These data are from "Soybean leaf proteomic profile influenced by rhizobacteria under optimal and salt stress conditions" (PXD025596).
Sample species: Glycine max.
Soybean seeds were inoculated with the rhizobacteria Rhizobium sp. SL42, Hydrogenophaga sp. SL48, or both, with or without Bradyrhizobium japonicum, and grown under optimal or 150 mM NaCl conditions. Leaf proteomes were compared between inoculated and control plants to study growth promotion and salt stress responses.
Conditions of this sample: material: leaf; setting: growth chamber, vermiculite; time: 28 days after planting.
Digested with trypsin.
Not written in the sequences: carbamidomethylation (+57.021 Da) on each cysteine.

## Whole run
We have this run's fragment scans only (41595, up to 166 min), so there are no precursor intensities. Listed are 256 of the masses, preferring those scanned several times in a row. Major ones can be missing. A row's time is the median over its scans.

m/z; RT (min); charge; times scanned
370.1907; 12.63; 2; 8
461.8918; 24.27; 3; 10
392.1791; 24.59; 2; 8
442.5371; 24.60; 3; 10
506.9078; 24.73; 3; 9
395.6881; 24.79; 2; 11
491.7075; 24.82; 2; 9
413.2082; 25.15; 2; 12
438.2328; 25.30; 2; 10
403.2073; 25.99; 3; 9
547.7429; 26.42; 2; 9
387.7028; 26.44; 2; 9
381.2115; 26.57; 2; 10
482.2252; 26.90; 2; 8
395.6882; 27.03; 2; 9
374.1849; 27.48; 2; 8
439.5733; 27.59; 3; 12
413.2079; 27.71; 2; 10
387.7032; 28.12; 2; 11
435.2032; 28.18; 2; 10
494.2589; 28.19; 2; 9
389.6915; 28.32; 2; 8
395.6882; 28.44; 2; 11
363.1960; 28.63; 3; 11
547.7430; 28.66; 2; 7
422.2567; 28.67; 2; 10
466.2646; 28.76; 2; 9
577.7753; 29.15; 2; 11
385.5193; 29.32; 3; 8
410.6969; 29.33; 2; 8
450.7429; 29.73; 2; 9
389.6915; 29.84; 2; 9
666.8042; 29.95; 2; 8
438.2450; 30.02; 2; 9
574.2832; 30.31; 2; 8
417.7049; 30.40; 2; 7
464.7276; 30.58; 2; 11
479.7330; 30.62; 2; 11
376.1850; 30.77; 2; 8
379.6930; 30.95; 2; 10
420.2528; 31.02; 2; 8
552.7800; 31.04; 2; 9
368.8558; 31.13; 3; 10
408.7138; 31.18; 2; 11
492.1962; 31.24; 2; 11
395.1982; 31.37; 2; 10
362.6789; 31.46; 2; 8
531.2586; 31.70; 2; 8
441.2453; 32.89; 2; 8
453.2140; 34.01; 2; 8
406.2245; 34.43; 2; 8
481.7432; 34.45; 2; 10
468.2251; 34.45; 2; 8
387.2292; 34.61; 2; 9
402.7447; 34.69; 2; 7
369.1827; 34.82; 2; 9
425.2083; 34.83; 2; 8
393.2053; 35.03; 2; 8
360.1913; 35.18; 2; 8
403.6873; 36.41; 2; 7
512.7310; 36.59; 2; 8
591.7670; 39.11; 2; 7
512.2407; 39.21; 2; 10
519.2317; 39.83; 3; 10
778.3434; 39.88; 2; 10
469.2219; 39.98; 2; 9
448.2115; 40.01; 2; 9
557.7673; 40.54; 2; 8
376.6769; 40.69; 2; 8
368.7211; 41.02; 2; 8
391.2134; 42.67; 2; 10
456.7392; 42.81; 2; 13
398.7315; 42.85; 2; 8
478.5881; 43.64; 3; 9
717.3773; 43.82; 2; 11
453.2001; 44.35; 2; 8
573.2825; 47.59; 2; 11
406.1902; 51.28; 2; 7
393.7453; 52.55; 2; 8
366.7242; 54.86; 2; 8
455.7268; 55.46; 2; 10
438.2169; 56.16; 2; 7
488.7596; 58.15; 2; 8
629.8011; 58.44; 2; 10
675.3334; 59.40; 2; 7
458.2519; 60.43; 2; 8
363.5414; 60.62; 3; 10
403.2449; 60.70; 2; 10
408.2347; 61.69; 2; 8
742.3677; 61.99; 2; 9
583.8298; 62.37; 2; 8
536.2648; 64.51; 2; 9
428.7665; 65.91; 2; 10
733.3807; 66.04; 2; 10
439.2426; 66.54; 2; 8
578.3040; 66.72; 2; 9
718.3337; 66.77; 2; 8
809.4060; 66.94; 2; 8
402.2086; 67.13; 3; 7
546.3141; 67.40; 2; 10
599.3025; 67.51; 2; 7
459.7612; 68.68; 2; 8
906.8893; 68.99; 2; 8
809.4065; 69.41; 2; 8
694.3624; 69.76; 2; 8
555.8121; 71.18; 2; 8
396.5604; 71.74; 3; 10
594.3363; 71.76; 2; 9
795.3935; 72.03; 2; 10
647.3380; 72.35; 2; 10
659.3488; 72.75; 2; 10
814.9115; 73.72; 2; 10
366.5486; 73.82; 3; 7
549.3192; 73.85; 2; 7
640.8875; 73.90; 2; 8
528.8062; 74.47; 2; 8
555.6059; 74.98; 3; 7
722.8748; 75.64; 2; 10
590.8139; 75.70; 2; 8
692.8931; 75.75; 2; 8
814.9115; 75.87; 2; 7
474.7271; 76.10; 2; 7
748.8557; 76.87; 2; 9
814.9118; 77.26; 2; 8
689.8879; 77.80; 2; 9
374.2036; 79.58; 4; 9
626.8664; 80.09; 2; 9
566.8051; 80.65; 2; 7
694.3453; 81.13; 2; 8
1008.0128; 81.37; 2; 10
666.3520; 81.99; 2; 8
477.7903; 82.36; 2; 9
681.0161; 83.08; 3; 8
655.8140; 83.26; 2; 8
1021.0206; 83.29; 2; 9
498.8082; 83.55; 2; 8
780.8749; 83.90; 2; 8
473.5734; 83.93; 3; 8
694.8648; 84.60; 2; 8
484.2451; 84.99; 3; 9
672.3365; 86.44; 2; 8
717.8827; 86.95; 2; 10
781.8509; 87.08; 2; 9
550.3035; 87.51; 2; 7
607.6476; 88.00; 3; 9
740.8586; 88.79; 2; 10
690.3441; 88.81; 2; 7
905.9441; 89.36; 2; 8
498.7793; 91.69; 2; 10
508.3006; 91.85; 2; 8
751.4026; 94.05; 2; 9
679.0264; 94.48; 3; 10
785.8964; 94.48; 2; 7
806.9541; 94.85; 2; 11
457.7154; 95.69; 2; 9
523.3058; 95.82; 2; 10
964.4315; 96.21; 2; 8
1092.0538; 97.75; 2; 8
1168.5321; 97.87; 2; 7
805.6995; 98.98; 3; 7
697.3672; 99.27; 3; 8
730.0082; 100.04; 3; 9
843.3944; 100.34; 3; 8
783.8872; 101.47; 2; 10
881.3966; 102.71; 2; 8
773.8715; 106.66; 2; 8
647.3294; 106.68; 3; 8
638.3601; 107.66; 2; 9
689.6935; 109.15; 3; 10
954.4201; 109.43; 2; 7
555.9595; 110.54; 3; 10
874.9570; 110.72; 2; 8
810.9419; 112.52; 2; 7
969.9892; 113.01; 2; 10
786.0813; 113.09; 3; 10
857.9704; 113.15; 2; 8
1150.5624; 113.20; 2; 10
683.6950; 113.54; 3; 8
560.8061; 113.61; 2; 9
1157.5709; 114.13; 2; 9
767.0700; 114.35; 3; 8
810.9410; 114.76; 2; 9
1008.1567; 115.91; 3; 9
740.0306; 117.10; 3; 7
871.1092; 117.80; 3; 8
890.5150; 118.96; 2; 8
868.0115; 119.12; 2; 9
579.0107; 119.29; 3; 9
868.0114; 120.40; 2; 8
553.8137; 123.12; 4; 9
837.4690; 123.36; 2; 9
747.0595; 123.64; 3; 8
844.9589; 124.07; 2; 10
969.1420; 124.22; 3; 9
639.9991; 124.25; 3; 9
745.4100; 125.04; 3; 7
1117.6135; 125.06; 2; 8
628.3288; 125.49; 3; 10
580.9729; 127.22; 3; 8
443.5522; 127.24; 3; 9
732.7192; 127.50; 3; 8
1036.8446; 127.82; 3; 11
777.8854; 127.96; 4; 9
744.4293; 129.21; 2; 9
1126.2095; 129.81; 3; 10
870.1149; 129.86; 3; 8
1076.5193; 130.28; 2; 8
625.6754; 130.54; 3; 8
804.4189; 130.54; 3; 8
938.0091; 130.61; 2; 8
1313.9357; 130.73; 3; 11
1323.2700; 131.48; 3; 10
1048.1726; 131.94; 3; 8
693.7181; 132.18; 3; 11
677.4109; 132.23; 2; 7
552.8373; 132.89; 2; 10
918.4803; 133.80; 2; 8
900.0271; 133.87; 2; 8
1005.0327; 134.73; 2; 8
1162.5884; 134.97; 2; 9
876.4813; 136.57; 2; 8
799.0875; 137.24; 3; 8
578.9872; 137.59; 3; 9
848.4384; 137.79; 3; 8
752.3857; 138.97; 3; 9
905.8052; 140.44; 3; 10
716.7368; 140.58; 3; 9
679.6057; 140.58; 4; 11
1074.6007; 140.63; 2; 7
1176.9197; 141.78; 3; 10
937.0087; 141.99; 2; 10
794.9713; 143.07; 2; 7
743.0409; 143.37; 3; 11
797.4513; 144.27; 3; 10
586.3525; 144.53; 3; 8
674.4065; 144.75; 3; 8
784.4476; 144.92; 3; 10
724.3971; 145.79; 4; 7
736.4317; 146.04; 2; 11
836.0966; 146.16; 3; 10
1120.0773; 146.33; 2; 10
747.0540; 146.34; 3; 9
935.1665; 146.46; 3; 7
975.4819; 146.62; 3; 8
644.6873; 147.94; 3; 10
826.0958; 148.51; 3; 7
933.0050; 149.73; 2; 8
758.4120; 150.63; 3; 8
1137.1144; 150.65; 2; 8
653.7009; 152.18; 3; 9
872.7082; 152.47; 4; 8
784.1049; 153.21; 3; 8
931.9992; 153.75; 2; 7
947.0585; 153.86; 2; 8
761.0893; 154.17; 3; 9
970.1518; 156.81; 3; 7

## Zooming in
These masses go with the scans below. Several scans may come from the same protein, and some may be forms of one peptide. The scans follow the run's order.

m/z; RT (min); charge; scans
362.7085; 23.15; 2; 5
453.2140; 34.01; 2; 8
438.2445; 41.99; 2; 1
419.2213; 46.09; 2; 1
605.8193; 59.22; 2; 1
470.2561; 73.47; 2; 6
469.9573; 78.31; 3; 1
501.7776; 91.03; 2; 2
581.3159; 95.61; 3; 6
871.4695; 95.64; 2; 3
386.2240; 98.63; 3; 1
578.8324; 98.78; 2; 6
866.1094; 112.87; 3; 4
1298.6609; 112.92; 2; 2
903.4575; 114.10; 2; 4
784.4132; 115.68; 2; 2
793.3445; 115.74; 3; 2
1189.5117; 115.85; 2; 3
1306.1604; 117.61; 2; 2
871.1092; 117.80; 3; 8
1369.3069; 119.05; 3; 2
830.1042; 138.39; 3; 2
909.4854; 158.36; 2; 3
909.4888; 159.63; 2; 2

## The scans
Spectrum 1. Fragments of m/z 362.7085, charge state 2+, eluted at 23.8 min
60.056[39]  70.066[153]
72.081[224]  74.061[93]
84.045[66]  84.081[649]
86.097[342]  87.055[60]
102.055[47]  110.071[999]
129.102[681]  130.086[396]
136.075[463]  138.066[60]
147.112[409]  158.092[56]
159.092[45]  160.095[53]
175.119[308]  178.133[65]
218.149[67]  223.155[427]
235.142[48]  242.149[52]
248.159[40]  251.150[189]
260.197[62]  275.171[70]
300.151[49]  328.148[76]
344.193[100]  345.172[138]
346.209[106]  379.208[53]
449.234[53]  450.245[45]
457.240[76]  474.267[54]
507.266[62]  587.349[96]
Candidates:
  HIQAGAK [high, 99%]
Protein: Glyceraldehyde-3-phosphate dehydrogenase (LOC732655, I1N843)
Fragment ions: 147.112 (y1); 218.149 (y2); 275.171 (y3); 346.209 (y4); 474.267 (y5); 587.349 (y6); 251.150 (b2); 379.208 (b3); 450.245 (b4); 507.266 (b5); 129.102 (y1-18); 130.086 (y1-17); 457.240 (y5-17); 223.155 (a2); 242.149 (int IQ); 84.045 (immonium Q-17); 84.081 (immonium K-17); 86.097 (immonium L/I); 110.071 (immonium H)

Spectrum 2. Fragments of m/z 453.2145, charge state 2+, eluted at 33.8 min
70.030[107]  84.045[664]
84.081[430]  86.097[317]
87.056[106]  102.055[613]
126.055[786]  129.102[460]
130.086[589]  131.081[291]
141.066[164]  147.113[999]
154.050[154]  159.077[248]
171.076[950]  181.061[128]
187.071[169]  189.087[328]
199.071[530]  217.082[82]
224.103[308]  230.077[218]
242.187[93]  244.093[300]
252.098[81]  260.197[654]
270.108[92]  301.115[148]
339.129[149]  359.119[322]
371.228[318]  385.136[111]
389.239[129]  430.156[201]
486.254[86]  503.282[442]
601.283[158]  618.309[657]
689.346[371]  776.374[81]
Candidates:
  ESADNELK [high, 99%]
Protein: Glyceraldehyde-3-phosphate dehydrogenase (LOC732655, I1N843)
Fragment ions: 147.113 (y1); 260.197 (y2); 389.239 (y3); 503.282 (y4); 618.309 (y5); 689.346 (y6); 776.374 (y7); 217.082 (b2); 129.102 (y1-18); 130.086 (y1-17); 242.187 (y2-18); 371.228 (y3-18); 486.254 (y4-17); 601.283 (y5-17); 199.071 (b2-18); 270.108 (b3-18); 385.136 (b4-18); 102.055 (a1); 189.087 (a2); 131.081 (int SA-28); 141.066 (int SA-18); 159.077 (int SA); 187.071 (int AD); 230.077 (int DN); 244.093 (int NE); 301.115 (int ADN); 359.119 (int DNE); 430.156 (int ADNE); 84.045 (immonium E-18); 84.081 (immonium K-17); 86.097 (immonium L/I); 87.056 (immonium N)

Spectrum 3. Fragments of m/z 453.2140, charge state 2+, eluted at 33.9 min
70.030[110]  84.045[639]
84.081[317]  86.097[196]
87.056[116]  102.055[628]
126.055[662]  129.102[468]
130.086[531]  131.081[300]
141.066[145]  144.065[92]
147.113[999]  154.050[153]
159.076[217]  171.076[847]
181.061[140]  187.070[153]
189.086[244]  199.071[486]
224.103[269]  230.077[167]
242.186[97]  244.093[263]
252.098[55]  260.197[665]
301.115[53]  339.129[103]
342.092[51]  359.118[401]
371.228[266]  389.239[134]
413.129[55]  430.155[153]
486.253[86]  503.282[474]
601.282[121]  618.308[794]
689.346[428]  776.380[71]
Same precursor as scan 2 and at about the same time. The peaks in common include that scan's y1, y2, y3, y4, y5, y6 and y7.
Candidates:
  ESADNELK [high, 99%]
Protein: Glyceraldehyde-3-phosphate dehydrogenase (LOC732655, I1N843)
Fragment ions: 147.113 (y1); 260.197 (y2); 389.239 (y3); 503.282 (y4); 618.308 (y5); 689.346 (y6); 776.380 (y7); 129.102 (y1-18); 130.086 (y1-17); 242.186 (y2-18); 371.228 (y3-18); 486.253 (y4-17); 601.282 (y5-17); 199.071 (b2-18); 102.055 (a1); 189.086 (a2); 131.081 (int SA-28); 141.066 (int SA-18); 159.076 (int SA); 187.070 (int AD); 230.077 (int DN); 244.093 (int NE); 301.115 (int ADN); 359.118 (int DNE); 430.155 (int ADNE); 84.045 (immonium E-18); 84.081 (immonium K-17); 86.097 (immonium L/I); 87.056 (immonium N)

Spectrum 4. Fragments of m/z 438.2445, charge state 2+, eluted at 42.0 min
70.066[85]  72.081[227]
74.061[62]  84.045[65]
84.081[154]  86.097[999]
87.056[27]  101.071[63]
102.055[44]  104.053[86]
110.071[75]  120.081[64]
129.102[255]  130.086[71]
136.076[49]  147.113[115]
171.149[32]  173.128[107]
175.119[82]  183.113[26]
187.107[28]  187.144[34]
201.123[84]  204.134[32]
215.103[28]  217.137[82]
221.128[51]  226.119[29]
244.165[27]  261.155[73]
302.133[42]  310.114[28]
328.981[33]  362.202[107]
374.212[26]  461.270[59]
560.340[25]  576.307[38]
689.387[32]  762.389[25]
Candidates:
  LSDVVTNK [high, 99%]
Protein: Uncharacterized protein (LOC100820475, I1MY41)
Fragment ions: 147.113 (y1); 261.155 (y2); 362.202 (y3); 461.270 (y4); 560.340 (y5); 762.389 (y7); 201.123 (b2); 129.102 (y1-18); 130.086 (y1-17); 183.113 (b2-18); 173.128 (a2); 187.107 (int DV-28); 215.103 (int DV); 302.133 (int SDV); 72.081 (immonium V); 74.061 (immonium T); 84.081 (immonium K-17); 86.097 (immonium L/I); 87.056 (immonium N)

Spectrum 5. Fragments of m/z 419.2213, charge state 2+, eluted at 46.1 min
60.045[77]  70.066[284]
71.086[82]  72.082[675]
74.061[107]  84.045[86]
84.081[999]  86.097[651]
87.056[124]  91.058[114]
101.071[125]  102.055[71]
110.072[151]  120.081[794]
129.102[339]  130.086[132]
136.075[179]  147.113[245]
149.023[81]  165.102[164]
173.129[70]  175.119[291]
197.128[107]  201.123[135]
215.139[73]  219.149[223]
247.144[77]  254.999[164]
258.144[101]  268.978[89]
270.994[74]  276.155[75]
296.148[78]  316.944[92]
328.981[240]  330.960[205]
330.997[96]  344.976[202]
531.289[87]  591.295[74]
Candidates: unassigned

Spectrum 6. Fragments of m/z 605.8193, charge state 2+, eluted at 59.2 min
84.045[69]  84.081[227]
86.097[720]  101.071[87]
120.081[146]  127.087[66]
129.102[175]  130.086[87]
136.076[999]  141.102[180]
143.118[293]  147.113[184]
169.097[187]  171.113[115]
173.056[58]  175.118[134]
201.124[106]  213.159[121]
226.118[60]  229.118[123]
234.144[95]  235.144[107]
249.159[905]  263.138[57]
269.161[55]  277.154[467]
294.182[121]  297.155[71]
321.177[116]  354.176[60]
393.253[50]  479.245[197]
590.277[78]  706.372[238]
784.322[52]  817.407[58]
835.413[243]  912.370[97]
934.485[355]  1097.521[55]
Candidates:
  LYVEVQSASSK [high, 99%]
Protein: Uncharacterized protein (LOC100820475, I1MY41)
Fragment ions: 147.113 (y1); 234.144 (y2); 321.177 (y3); 479.245 (y5); 706.372 (y7); 835.413 (y8); 934.485 (y9); 277.154 (b2); 129.102 (y1-18); 130.086 (y1-17); 590.277 (y6-17); 817.407 (y8-18); 249.159 (a2); 201.124 (int VE-28); 229.118 (int VE); 235.144 (int YV-28); 263.138 (int YV); 84.045 (immonium E-18); 84.081 (immonium K-17); 86.097 (immonium L/I); 101.071 (immonium Q); 136.076 (immonium Y)

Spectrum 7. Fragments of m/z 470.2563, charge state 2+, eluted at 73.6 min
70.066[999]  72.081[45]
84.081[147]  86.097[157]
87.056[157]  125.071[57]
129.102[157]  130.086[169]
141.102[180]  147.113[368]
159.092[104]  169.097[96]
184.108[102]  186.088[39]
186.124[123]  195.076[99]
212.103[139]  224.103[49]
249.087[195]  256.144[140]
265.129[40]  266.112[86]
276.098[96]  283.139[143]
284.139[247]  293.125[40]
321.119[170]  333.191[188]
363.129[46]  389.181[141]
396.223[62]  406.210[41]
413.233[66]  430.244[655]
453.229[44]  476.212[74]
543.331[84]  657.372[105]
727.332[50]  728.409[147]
Candidates:
  NPANLPWK [high, 99%]
Protein: Glyceraldehyde-3-phosphate dehydrogenase (LOC732655, I1N843)
Fragment ions: 147.113 (y1); 333.191 (y2); 430.244 (y3); 543.331 (y4); 657.372 (y5); 728.409 (y6); 413.233 (y7^2); 212.103 (b2); 283.139 (b3); 129.102 (y1-18); 130.086 (y1-17); 195.076 (b2-17); 265.129 (b3-18); 266.112 (b3-17); 87.056 (a1); 184.108 (a2); 141.102 (int PA-28); 169.097 (int PA); 186.088 (int AN); 256.144 (int PW-28); 284.139 (int PW); 396.223 (int PANL); 70.066 (immonium P); 84.081 (immonium K-17); 86.097 (immonium L/I); 159.092 (immonium W)

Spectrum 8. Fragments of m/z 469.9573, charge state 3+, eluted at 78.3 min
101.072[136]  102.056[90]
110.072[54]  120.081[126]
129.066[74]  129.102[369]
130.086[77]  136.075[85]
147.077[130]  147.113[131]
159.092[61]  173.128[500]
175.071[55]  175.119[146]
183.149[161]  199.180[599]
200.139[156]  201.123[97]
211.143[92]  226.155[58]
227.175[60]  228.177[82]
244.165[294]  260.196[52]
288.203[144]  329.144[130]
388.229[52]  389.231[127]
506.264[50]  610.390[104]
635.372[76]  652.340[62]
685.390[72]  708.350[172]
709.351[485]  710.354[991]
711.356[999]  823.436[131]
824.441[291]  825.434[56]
Candidates:
  SIAKPIIAEQIPK [fairly high, 90%]
Protein: Uncharacterized protein (LOC100820475, I1MY41)
Fragment ions: 147.113 (y1); 244.165 (y2); 685.390 (y6); 201.123 (b2); 610.390 (b6); 129.102 (y1-18); 130.086 (y1-17); 226.155 (y2-18); 173.128 (a2); 101.072 (immonium Q); 102.056 (immonium E)

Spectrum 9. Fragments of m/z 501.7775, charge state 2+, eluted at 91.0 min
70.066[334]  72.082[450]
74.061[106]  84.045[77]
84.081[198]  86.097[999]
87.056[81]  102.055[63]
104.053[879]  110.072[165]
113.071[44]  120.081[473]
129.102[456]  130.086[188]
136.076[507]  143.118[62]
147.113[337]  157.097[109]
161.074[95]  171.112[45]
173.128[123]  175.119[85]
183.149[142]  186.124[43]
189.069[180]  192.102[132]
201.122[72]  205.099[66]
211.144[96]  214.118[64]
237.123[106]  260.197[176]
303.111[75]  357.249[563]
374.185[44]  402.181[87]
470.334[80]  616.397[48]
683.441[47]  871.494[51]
Candidates:
  MGMNVIPLK [high, 99%]
Protein: Uncharacterized protein (LOC100820475, I1MY41)
Fragment ions: 147.113 (y1); 260.197 (y2); 357.249 (y3); 470.334 (y4); 683.441 (y6); 189.069 (b2); 129.102 (y1-18); 130.086 (y1-17); 161.074 (a2); 183.149 (int IP-28); 186.124 (int NV-28); 211.144 (int IP); 214.118 (int NV); 303.111 (int GMN); 402.181 (int GMNV); 70.066 (immonium P); 72.082 (immonium V); 84.081 (immonium K-17); 86.097 (immonium L/I); 87.056 (immonium N); 104.053 (immonium M)

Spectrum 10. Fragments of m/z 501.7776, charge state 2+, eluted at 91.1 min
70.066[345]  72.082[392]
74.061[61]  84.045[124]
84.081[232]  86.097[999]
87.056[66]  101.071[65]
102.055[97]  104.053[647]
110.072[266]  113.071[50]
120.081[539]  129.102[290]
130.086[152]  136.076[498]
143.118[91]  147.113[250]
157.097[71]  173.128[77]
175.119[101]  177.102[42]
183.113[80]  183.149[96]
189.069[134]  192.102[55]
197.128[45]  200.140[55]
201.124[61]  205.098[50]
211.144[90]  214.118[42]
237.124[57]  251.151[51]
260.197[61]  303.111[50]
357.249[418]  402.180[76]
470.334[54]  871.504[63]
Same precursor as scan 9 and at about the same time. Shared peaks include scan 9's b2, y1, y2, y3 and y4.
Candidates:
  MGMNVIPLK [high, 99%]
Protein: Uncharacterized protein (LOC100820475, I1MY41)
Fragment ions: 147.113 (y1); 260.197 (y2); 357.249 (y3); 470.334 (y4); 871.504 (y8); 189.069 (b2); 129.102 (y1-18); 130.086 (y1-17); 183.149 (int IP-28); 211.144 (int IP); 214.118 (int NV); 303.111 (int GMN); 402.180 (int GMNV); 70.066 (immonium P); 72.082 (immonium V); 84.081 (immonium K-17); 86.097 (immonium L/I); 87.056 (immonium N); 104.053 (immonium M)

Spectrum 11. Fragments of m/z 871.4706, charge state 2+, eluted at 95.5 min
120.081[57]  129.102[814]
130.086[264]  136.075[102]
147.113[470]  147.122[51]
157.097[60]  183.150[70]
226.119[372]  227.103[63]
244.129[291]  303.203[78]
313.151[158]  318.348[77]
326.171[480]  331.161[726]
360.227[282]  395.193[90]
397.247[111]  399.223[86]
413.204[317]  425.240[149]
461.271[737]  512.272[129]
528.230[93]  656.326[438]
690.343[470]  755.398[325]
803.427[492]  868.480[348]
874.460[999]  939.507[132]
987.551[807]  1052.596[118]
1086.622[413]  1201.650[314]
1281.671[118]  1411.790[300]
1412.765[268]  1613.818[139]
Candidates:
  KDSPLDVIAINDTGGVK [high, 99%]
Protein: Glyceraldehyde-3-phosphate dehydrogenase (LOC732655, I1N843)
Fragment ions: 147.113 (y1); 303.203 (y3); 360.227 (y4); 461.271 (y5); 690.343 (y7); 803.427 (y8); 874.460 (y9); 987.551 (y10); 1086.622 (y11); 1201.650 (y12); 1411.790 (y14); 1613.818 (y16); 244.129 (b2); 331.161 (b3); 656.326 (b6); 755.398 (b7); 868.480 (b8); 939.507 (b9); 1052.596 (b10); 1281.671 (b12); 129.102 (y1-18); 130.086 (y1-17); 226.119 (b2-18); 227.103 (b2-17); 313.151 (b3-18); 157.097 (int GV); 326.171 (int PLD); 399.223 (int DVIA); 413.204 (int DSPL); 425.240 (int PLDV)

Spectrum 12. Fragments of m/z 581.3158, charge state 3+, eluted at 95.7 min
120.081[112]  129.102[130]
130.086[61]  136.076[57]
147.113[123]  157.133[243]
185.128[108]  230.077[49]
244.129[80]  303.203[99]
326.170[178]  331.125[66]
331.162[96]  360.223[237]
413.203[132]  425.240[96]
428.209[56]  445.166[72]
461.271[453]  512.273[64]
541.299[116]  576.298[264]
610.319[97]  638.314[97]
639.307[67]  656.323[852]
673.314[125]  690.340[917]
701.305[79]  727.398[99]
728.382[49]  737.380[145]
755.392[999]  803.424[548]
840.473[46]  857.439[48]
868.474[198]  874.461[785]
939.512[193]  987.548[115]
Same neutral mass as scan 11, at another charge and at about the same time. Recurring here: scan 11's y1, y3, y4, y5, y7, y8, y9 and y10.
Candidates:
  KDSPLDVIAINDTGGVK [high, 99%]
Protein: Glyceraldehyde-3-phosphate dehydrogenase (LOC732655, I1N843)
Fragment ions: 147.113 (y1); 303.203 (y3); 360.223 (y4); 461.271 (y5); 576.298 (y6); 690.340 (y7); 803.424 (y8); 874.461 (y9); 987.548 (y10); 244.129 (b2); 331.162 (b3); 428.209 (b4); 541.299 (b5); 656.323 (b6); 755.392 (b7); 868.474 (b8); 939.512 (b9); 129.102 (y1-18); 130.086 (y1-17); 673.314 (y7-17); 857.439 (y9-17); 638.314 (b6-18); 737.380 (b7-18); 727.398 (a7); 157.133 (int IA-28); 185.128 (int IA); 230.077 (int ND); 326.170 (int PLD); 331.125 (int NDT); 413.203 (int DSPL); 425.240 (int PLDV)

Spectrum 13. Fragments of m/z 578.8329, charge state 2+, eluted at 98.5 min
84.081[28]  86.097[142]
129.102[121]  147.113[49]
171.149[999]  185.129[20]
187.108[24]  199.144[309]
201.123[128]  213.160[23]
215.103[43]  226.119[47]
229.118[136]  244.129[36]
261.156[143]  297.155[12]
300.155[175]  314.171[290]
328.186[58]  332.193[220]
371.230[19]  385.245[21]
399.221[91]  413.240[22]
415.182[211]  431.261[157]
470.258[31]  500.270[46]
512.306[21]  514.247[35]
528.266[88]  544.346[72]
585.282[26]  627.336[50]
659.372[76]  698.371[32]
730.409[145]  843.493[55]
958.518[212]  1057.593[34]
Candidates:
  VVDLADIVANK [high, 99%]
Protein: Glyceraldehyde-3-phosphate dehydrogenase (LOC732655, I1N843)
Fragment ions: 147.113 (y1); 261.156 (y2); 332.193 (y3); 431.261 (y4); 544.346 (y5); 659.372 (y6); 730.409 (y7); 843.493 (y8); 958.518 (y9); 1057.593 (y10); 199.144 (b2); 314.171 (b3); 129.102 (y1-18); 244.129 (y2-17); 171.149 (a2); 185.129 (int LA); 187.108 (int VD-28); 201.123 (int DL-28); 213.160 (int IV); 215.103 (int VD); 229.118 (int DL); 300.155 (int DLA); 328.186 (int VDL); 399.221 (int VDLA); 413.240 (int LADI); 415.182 (int DLAD); 84.081 (immonium K-17); 86.097 (immonium L/I)

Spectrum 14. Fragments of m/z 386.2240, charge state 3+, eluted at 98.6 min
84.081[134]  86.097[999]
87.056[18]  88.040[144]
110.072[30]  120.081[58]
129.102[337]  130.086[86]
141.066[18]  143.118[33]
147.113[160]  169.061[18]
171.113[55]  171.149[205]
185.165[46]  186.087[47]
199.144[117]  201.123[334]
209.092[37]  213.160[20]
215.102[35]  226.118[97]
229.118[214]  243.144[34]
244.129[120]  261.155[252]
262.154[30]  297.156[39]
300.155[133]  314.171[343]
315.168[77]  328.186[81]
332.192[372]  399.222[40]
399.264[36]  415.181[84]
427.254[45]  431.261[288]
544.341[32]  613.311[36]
Same neutral mass as scan 13, at another charge and at about the same time. Recurring here: scan 13's b2, b3, y1, y2, y3, y4 and y5.
Candidates:
  VVDLADIVANK [high, 99%]
Protein: Glyceraldehyde-3-phosphate dehydrogenase (LOC732655, I1N843)
Fragment ions: 147.113 (y1); 261.155 (y2); 332.192 (y3); 431.261 (y4); 544.341 (y5); 199.144 (b2); 314.171 (b3); 427.254 (b4); 129.102 (y1-18); 130.086 (y1-17); 243.144 (y2-18); 244.129 (y2-17); 315.168 (y3-17); 171.149 (a2); 143.118 (int VA-28); 171.113 (int VA); 185.165 (int IV-28); 186.087 (int AN); 201.123 (int DL-28); 213.160 (int IV); 215.102 (int VD); 229.118 (int DL); 300.155 (int DLA); 328.186 (int VDL); 399.222 (int VDLA); 415.181 (int DLAD); 84.081 (immonium K-17); 86.097 (immonium L/I); 87.056 (immonium N); 88.040 (immonium D)

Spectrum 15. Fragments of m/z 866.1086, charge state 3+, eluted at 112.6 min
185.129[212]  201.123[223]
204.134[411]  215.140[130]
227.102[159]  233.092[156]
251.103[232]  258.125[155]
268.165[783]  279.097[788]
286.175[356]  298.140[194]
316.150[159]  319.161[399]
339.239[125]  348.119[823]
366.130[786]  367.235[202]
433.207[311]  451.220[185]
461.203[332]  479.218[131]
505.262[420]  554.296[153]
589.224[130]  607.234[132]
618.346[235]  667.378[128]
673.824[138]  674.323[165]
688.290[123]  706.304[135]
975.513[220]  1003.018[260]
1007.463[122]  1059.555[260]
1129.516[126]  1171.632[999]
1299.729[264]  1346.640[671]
Candidates:
  YDSILGTFDADVKPVGSNVISVDGK [fairly high, 90%]
Protein: Glyceraldehyde-3-phosphate dehydrogenase (LOC732655, I1N843)
Fragment ions: 204.134 (y2); 319.161 (y3); 505.262 (y5); 618.346 (y6); 975.513 (y10); 1171.632 (y12); 1299.729 (y13); 1003.018 (y20^2); 1059.555 (y21^2); 279.097 (b2); 366.130 (b3); 479.218 (b4); 348.119 (b3-18); 461.203 (b4-18); 251.103 (a2); 451.220 (a4); 201.123 (int SI); 298.140 (int DSI-18); 316.150 (int DSI); 554.296 (int PVGSNV)

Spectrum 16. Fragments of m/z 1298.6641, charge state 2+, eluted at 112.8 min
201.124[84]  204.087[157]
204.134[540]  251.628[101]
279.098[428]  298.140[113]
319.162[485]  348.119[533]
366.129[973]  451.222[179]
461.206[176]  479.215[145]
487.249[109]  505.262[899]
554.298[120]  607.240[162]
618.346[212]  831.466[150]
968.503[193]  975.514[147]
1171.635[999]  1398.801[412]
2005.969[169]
Same neutral mass as scan 15, in a different charge state and at about the same time. Shared peaks include scan 15's b3, b4, y2, y3, y5, y6, y10 and y12.
Candidates:
  YDSILGTFDADVKPVGSNVISVDGK [fairly high, 90%]
Protein: Glyceraldehyde-3-phosphate dehydrogenase (LOC732655, I1N843)
Fragment ions: 204.134 (y2); 319.162 (y3); 505.262 (y5); 618.346 (y6); 831.466 (y8); 975.514 (y10); 1171.635 (y12); 1398.801 (y14); 279.098 (b2); 366.129 (b3); 479.215 (b4); 487.249 (y5-18); 348.119 (b3-18); 461.206 (b4-18); 451.222 (a4); 201.124 (int SI); 554.298 (int PVGSNV)

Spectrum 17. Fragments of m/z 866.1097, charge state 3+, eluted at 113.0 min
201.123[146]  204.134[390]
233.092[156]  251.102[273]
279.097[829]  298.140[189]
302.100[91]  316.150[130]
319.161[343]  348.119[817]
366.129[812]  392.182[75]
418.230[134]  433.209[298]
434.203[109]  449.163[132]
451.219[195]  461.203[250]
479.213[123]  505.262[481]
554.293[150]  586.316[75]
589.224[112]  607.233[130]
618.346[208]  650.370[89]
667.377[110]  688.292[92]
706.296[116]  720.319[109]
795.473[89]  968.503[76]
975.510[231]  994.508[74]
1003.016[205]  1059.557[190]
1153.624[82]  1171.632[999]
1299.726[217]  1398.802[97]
The same precursor as scan 15 and at about the same time. The peaks in common include scan 15's y3, y5, y6, y10, y12, y13, y20^2 and y21^2.
Candidates:
  YDSILGTFDADVKPVGSNVISVDGK [high, 99%]
Protein: Glyceraldehyde-3-phosphate dehydrogenase (LOC732655, I1N843)
Fragment ions: 204.134 (y2); 319.161 (y3); 418.230 (y4); 505.262 (y5); 618.346 (y6); 975.510 (y10); 1171.632 (y12); 586.316 (y12^2); 1299.726 (y13); 650.370 (y13^2); 1398.802 (y14); 1003.016 (y20^2); 1059.557 (y21^2); 279.097 (b2); 366.129 (b3); 479.213 (b4); 1153.624 (y12-18); 994.508 (y20-17^2); 348.119 (b3-18); 461.203 (b4-18); 251.102 (a2); 451.219 (a4); 201.123 (int SI); 298.140 (int DSI-18); 302.100 (int DAD); 316.150 (int DSI); 449.163 (int FDAD); 554.293 (int PVGSNV)

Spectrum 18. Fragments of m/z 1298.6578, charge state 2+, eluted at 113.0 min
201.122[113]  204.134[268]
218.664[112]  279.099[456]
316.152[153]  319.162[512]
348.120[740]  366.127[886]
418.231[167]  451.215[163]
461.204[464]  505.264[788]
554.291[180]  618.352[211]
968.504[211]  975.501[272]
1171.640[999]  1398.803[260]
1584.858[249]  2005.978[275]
The same neutral mass as scan 15, at another charge and at about the same time. Recurring here: scan 15's b2, b3, y2, y3, y5, y6, y10 and y12.
Candidates:
  YDSILGTFDADVKPVGSNVISVDGK [fairly high, 90%]
Protein: Glyceraldehyde-3-phosphate dehydrogenase (LOC732655, I1N843)
Fragment ions: 204.134 (y2); 319.162 (y3); 418.231 (y4); 505.264 (y5); 618.352 (y6); 975.501 (y10); 1171.640 (y12); 1398.803 (y14); 1584.858 (y16); 279.099 (b2); 366.127 (b3); 348.120 (b3-18); 461.204 (b4-18); 201.122 (int SI); 316.152 (int DSI); 554.291 (int PVGSNV)

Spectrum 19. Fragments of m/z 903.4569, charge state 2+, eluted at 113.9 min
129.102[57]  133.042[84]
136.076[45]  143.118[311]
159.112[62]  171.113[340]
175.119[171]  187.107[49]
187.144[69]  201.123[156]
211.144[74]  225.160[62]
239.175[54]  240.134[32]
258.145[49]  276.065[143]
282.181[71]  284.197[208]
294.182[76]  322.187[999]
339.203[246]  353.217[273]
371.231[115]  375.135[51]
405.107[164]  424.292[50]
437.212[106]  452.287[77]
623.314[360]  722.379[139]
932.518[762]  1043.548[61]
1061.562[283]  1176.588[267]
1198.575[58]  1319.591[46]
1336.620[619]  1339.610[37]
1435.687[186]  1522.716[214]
Candidates:
  GILSVCDEPLVSVDFR [high, 99%]
Protein: Glyceraldehyde-3-phosphate dehydrogenase (LOC732655, I1N843)
Fragment ions: 175.119 (y1); 322.187 (y2); 437.212 (y3); 623.314 (y5); 722.379 (y6); 932.518 (y8); 1061.562 (y9); 1176.588 (y10); 1336.620 (y11); 1435.687 (y12); 1522.716 (y13); 171.113 (b2); 284.197 (b3); 371.231 (b4); 1043.548 (y9-18); 1319.591 (y11-17); 353.217 (b4-18); 452.287 (b5-18); 143.118 (a2); 159.112 (int SV-28); 187.107 (int SV); 201.123 (int LS); 211.144 (int PL); 276.065 (int CD); 375.135 (int VCD); 405.107 (int CDE); 133.042 (immonium C(cam))

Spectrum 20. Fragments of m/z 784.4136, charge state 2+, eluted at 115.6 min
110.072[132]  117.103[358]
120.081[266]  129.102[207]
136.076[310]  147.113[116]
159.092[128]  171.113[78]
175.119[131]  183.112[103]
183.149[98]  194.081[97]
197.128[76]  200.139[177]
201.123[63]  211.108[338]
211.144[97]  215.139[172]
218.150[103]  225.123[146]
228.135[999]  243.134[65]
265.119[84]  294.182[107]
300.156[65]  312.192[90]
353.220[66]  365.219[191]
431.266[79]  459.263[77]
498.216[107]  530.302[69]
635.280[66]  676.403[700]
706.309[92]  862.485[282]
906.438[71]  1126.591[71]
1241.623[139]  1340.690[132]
Candidates:
  VQVDTYWPTLFAK [high, 99%]
Protein: 60S acidic ribosomal protein P1 (C6SW63)
Fragment ions: 147.113 (y1); 218.150 (y2); 365.219 (y3); 676.403 (y6); 862.485 (y7); 1126.591 (y9); 1241.623 (y10); 1340.690 (y11); 228.135 (b2); 129.102 (y1-18); 201.123 (y2-17); 211.108 (b2-17); 200.139 (a2); 197.128 (int TL-18); 215.139 (int TL); 265.119 (int TY); 294.182 (int PTL-18); 312.192 (int PTL); 459.263 (int PTLF); 530.302 (int PTLFA); 120.081 (immonium F); 136.076 (immonium Y); 159.092 (immonium W)

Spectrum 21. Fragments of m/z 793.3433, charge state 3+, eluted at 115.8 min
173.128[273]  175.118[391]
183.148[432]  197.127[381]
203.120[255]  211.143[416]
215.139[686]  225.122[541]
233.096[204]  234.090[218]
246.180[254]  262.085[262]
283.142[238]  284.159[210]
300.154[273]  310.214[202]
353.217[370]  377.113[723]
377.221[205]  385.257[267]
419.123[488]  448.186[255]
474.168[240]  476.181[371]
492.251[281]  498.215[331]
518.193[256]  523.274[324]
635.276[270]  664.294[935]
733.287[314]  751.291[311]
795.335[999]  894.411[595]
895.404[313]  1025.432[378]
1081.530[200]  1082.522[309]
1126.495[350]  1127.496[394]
Candidates:
  CTDVSSTVDSSLTMVMGDDMVK [high, 99%]
Protein: Glyceraldehyde-3-phosphate dehydrogenase (LOC732655, I1N843)
Fragment ions: 246.180 (y2); 377.221 (y3); 492.251 (y4); 664.294 (y6); 795.335 (y7); 894.411 (y8); 1025.432 (y9); 1126.495 (y10); 262.085 (b2); 377.113 (b3); 476.181 (b4); 751.291 (b7); 733.287 (b7-18); 234.090 (a2); 448.186 (a4); 197.127 (int LT-18); 215.139 (int LT); 233.096 (int TM); 419.123 (int MGDD); 1127.496 (y10 13C)

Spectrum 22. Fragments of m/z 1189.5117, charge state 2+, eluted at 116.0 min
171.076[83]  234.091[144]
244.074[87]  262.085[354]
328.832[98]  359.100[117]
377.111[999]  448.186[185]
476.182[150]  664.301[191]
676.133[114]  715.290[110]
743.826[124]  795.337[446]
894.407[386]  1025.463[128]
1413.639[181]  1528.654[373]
The same neutral mass as scan 21, at another charge and at about the same time. The peaks in common include scan 21's b2, b3, b4, y6, y7 and y8.
Candidates:
  CTDVSSTVDSSLTMVMGDDMVK [fairly high, 90%]
Protein: Glyceraldehyde-3-phosphate dehydrogenase (LOC732655, I1N843)
Fragment ions: 664.301 (y6); 795.337 (y7); 894.407 (y8); 1025.463 (y9); 1413.639 (y13); 1528.654 (y14); 262.085 (b2); 377.111 (b3); 476.182 (b4); 244.074 (b2-18); 359.100 (b3-18); 234.091 (a2); 448.186 (a4)

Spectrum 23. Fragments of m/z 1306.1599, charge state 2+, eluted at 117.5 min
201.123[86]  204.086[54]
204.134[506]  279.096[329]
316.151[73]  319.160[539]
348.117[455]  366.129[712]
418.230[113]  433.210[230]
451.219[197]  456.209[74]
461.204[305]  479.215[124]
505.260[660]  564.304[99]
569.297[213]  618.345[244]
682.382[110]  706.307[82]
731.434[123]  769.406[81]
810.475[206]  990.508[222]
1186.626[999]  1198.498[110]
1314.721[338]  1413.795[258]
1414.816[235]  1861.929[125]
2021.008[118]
Candidates:
  YDSILGTFDADVKPVGSDIISVDGK [high, 99%]
Protein: a variant or close relative of Glyceraldehyde-3-phosphate dehydrogenase (LOC732655, I1N843)
Fragment ions: 204.134 (y2); 319.160 (y3); 418.230 (y4); 505.260 (y5); 618.345 (y6); 731.434 (y7); 990.508 (y10); 1186.626 (y12); 1314.721 (y13); 1413.795 (y14); 1861.929 (y18); 279.096 (b2); 366.129 (b3); 479.215 (b4); 348.117 (b3-18); 461.204 (b4-18); 451.219 (a4); 201.123 (int SI); 316.151 (int DSI); 456.209 (int PVGSD)

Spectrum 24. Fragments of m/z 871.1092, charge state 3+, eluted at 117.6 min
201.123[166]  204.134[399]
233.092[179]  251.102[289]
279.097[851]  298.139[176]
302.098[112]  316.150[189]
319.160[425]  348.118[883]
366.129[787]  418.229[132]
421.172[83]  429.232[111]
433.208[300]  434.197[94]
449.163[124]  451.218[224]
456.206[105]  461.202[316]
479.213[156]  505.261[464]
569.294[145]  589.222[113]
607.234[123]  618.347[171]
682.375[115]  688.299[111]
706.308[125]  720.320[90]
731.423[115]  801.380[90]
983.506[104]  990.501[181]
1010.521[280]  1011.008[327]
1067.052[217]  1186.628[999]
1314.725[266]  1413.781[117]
The same neutral mass as scan 23, in a different charge state and at about the same time. Recurring here: scan 23's y4, y5, y6, y7, y10, y12, y13 and y14.
Candidates:
  YDSILGTFDADVKPVGSDIISVDGK [high, 99%]
Protein: a variant or close relative of Glyceraldehyde-3-phosphate dehydrogenase (LOC732655, I1N843)
Fragment ions: 204.134 (y2); 319.160 (y3); 418.229 (y4); 505.261 (y5); 618.347 (y6); 731.423 (y7); 990.501 (y10); 1186.628 (y12); 1314.725 (y13); 1413.781 (y14); 1010.521 (y20^2); 1067.052 (y21^2); 279.097 (b2); 366.129 (b3); 479.213 (b4); 348.118 (b3-18); 461.202 (b4-18); 251.102 (a2); 451.218 (a4); 201.123 (int SI); 298.139 (int DSI-18); 302.098 (int DAD); 316.150 (int DSI); 421.172 (int GTFD); 429.232 (int DSIL); 449.163 (int FDAD); 456.206 (int PVGSD); 569.294 (int PVGSDI)

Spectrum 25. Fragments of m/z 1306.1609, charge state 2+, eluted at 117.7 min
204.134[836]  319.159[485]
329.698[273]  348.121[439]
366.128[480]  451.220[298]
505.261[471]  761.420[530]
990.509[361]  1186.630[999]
The same neutral mass as scan 24, in a different charge state and at about the same time. Shared peaks include that scan's b3, y2, y3, y5, y10 and y12.
Candidates:
  YDSILGTFDADVKPVGSDIISVDGK [fairly high, 90%]
Protein: a variant or close relative of Glyceraldehyde-3-phosphate dehydrogenase (LOC732655, I1N843)
Fragment ions: 204.134 (y2); 319.159 (y3); 505.261 (y5); 990.509 (y10); 1186.630 (y12); 366.128 (b3); 348.121 (b3-18)

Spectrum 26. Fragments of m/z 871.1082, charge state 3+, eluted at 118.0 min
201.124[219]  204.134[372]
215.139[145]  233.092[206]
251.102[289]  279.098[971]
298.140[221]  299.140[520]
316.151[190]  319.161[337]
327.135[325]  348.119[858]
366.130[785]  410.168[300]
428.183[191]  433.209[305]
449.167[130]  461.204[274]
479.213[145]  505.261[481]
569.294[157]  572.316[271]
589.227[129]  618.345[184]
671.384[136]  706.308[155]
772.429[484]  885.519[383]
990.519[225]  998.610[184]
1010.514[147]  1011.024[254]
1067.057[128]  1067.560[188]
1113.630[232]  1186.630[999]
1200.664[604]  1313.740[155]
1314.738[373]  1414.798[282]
The same neutral mass as scan 23, at another charge. Shared peaks include that scan's b3, b4, y2, y3, y5, y6, y10 and y12.
Candidates:
  YDSILGTFDADVKPVGSDIISVDGK [fairly high, 90%]
Protein: a variant or close relative of Glyceraldehyde-3-phosphate dehydrogenase (LOC732655, I1N843)
Fragment ions: 204.134 (y2); 319.161 (y3); 505.261 (y5); 618.345 (y6); 990.519 (y10); 1186.630 (y12); 1010.514 (y20^2); 1067.057 (y21^2); 279.098 (b2); 366.130 (b3); 479.213 (b4); 348.119 (b3-18); 461.204 (b4-18); 251.102 (a2); 201.124 (int SI); 298.140 (int DSI-18); 316.151 (int DSI); 449.167 (int FDAD); 569.294 (int PVGSDI); 1011.024 (y20^2 13C); 1067.560 (y21^2 13C)

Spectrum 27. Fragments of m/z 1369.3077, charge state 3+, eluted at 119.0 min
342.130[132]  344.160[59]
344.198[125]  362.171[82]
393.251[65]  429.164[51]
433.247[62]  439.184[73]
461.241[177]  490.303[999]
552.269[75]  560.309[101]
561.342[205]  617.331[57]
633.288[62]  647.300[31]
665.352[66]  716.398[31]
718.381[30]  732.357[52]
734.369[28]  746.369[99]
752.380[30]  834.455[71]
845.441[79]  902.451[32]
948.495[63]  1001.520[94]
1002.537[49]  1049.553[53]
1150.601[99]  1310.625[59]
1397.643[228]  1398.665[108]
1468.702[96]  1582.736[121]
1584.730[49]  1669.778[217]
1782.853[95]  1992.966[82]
Candidates:
  GDIPTYVVGVNEYDYSPDEPIISNASCTTNCLAPFVK [high, 99%]
Protein: Glyceraldehyde-3-phosphate dehydrogenase (LOC732655, I1N843)
Fragment ions: 393.251 (y3); 490.303 (y4); 561.342 (y5); 834.455 (y7); 948.495 (y8); 1049.553 (y9); 1150.601 (y10); 1310.625 (y11); 1397.643 (y12); 1468.702 (y13); 1582.736 (y14); 1669.778 (y15); 1782.853 (y16); 1992.966 (y18); 647.300 (b6); 746.369 (b7); 845.441 (b8); 902.451 (b9); 1001.520 (b10); 718.381 (a7); 342.130 (int PDE); 344.160 (int PTY-18); 344.198 (int PFV); 362.171 (int PTY); 429.164 (int SPDE); 439.184 (int PDEP); 461.241 (int PTYV); 552.269 (int PDEPI); 560.309 (int PTYVV); 617.331 (int PTYVVG); 665.352 (int PDEPII)

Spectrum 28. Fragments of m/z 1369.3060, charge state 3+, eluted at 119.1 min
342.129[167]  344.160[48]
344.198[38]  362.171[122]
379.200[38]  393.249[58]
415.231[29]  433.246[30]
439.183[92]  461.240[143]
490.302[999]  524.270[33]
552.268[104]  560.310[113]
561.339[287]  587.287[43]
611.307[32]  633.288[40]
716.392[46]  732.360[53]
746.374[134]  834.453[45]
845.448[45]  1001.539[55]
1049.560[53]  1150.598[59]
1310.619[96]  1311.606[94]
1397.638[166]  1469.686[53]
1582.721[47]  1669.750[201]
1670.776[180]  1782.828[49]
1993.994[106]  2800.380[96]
The same precursor as scan 27 and at about the same time. Recurring here: that scan's y7, y9, y10, y11, y12, y14, y15 and y16.
Candidates:
  GDIPTYVVGVNEYDYSPDEPIISNASCTTNCLAPFVK [fairly high, 90%]
Protein: Glyceraldehyde-3-phosphate dehydrogenase (LOC732655, I1N843)
Fragment ions: 393.249 (y3); 490.302 (y4); 561.339 (y5); 834.453 (y7); 1049.560 (y9); 1150.598 (y10); 1310.619 (y11); 1397.638 (y12); 1582.721 (y14); 1669.750 (y15); 1782.828 (y16); 746.374 (b7); 845.448 (b8); 1001.539 (b10); 342.129 (int PDE); 344.160 (int PTY-18); 344.198 (int PFV); 362.171 (int PTY); 415.231 (int APFV); 439.183 (int PDEP); 461.240 (int PTYV); 552.268 (int PDEPI); 560.310 (int PTYVV)

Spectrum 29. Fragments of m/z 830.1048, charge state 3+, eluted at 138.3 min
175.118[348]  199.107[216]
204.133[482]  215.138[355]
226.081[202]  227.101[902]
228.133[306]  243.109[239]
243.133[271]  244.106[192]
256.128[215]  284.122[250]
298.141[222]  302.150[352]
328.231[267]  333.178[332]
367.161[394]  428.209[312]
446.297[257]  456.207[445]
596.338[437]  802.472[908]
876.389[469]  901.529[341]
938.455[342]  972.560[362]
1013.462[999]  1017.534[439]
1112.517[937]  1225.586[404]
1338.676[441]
Candidates:
  APEGTPASGGLLVIIVHEAEDVEGK [fairly high, 90%]
Protein: Uncharacterized protein (LOC100820475, I1MY41)
Fragment ions: 204.133 (y2); 333.178 (y3); 876.389 (y8); 1013.462 (y9); 1112.517 (y10); 1225.586 (y11); 1338.676 (y12); 298.141 (b3); 456.207 (b5); 938.455 (b11); 428.209 (a5); 199.107 (int TP); 227.101 (int PE); 228.133 (int GGL); 256.128 (int GTP); 284.122 (int PEG)

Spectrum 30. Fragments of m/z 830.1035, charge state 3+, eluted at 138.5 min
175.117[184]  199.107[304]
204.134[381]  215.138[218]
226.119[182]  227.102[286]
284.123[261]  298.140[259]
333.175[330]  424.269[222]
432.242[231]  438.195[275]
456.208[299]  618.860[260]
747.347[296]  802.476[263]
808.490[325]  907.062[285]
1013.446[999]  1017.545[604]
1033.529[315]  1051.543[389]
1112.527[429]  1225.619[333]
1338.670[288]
Same precursor as scan 29 and at about the same time. The peaks in common include that scan's b3, b5, y2, y3, y9, y10 and y12.
Candidates:
  APEGTPASGGLLVIIVHEAEDVEGK [fairly high, 90%]
Protein: Uncharacterized protein (LOC100820475, I1MY41)
Fragment ions: 204.134 (y2); 333.175 (y3); 432.242 (y4); 747.347 (y7); 1013.446 (y9); 1112.527 (y10); 1225.619 (y11); 1338.670 (y12); 298.140 (b3); 456.208 (b5); 1051.543 (b12); 438.195 (b5-18); 1033.529 (b12-18); 199.107 (int TP); 227.102 (int PE); 284.123 (int PEG)

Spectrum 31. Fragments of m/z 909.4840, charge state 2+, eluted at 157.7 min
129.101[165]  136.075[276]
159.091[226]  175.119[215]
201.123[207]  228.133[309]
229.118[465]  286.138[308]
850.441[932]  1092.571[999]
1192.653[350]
Candidates:
  DLGIDLVIEGTGVFVDR [fairly high, 90%]
Protein: Glyceraldehyde-3-phosphate dehydrogenase (LOC732655, I1N843)
Fragment ions: 175.119 (y1); 850.441 (y8); 1092.571 (y10); 229.118 (b2); 286.138 (b3); 201.123 (a2)

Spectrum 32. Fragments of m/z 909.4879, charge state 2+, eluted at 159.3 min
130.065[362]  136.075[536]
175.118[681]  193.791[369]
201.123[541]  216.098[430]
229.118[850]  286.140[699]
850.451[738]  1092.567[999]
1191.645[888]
Same precursor as scan 31, but 2 min later. The peaks in common include scan 31's b2, b3, y1, y8 and y10.
Candidates:
  DLGIDLVIEGTGVFVDR [fairly high, 90%]
Protein: Glyceraldehyde-3-phosphate dehydrogenase (LOC732655, I1N843)
Fragment ions: 175.118 (y1); 850.451 (y8); 1092.567 (y10); 1191.645 (y11); 229.118 (b2); 286.140 (b3); 201.123 (a2); 216.098 (int GTG)

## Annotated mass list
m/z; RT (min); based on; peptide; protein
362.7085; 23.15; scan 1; HIQAGAK; Glyceraldehyde-3-phosphate dehydrogenase (I1N843)
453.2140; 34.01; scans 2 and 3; ESADNELK; Glyceraldehyde-3-phosphate dehydrogenase (I1N843)
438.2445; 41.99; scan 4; LSDVVTNK; Uncharacterized protein (I1MY41)
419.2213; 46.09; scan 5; not assigned; -
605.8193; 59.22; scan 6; LYVEVQSASSK; Uncharacterized protein (I1MY41)
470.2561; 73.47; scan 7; NPANLPWK; Glyceraldehyde-3-phosphate dehydrogenase (I1N843)
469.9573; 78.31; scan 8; SIAKPIIAEQIPK; Uncharacterized protein (I1MY41)
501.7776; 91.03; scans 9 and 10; MGMNVIPLK; Uncharacterized protein (I1MY41)
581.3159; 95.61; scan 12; KDSPLDVIAINDTGGVK; Glyceraldehyde-3-phosphate dehydrogenase (I1N843)
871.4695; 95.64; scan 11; KDSPLDVIAINDTGGVK; Glyceraldehyde-3-phosphate dehydrogenase (I1N843)
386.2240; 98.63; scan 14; VVDLADIVANK; Glyceraldehyde-3-phosphate dehydrogenase (I1N843)
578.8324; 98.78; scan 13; VVDLADIVANK; Glyceraldehyde-3-phosphate dehydrogenase (I1N843)
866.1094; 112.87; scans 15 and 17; YDSILGTFDADVKPVGSNVISVDGK; Glyceraldehyde-3-phosphate dehydrogenase (I1N843)
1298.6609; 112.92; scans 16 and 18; YDSILGTFDADVKPVGSNVISVDGK; Glyceraldehyde-3-phosphate dehydrogenase (I1N843)
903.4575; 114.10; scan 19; GILSVCDEPLVSVDFR; Glyceraldehyde-3-phosphate dehydrogenase (I1N843)
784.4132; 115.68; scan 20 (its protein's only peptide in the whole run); VQVDTYWPTLFAK; 60S acidic ribosomal protein P1 (C6SW63) (rests on one peptide)
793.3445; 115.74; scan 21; CTDVSSTVDSSLTMVMGDDMVK; Glyceraldehyde-3-phosphate dehydrogenase (I1N843)
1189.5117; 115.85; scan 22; CTDVSSTVDSSLTMVMGDDMVK; Glyceraldehyde-3-phosphate dehydrogenase (I1N843)
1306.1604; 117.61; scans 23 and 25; YDSILGTFDADVKPVGSDIISVDGK; a variant or close relative of Glyceraldehyde-3-phosphate dehydrogenase (I1N843)
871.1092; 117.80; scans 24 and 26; YDSILGTFDADVKPVGSDIISVDGK; a variant or close relative of Glyceraldehyde-3-phosphate dehydrogenase (I1N843)
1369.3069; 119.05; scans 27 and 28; GDIPTYVVGVNEYDYSPDEPIISNASCTTNCLAPFVK; Glyceraldehyde-3-phosphate dehydrogenase (I1N843)
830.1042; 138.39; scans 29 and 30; APEGTPASGGLLVIIVHEAEDVEGK; Uncharacterized protein (I1MY41)
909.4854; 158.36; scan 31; DLGIDLVIEGTGVFVDR; Glyceraldehyde-3-phosphate dehydrogenase (I1N843)
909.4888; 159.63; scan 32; DLGIDLVIEGTGVFVDR; Glyceraldehyde-3-phosphate dehydrogenase (I1N843)

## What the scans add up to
- Scans 1, 2, 3, 7, 11, 12, 13, 14, 15, 16, 17, 18, 19, 21, 22, 23, 24, 25, 26, 27, 28, 31 and 32: 11 peptides of Glyceraldehyde-3-phosphate dehydrogenase (LOC732655, I1N843) or of its close relatives.
- Scans 4, 6, 8, 9, 10, 29 and 30: 5 peptides of Uncharacterized protein (LOC100820475, I1MY41). These scans cover residues 95-107, 342-350, 409-433, 479-489 and 506-513 of its 538 residues.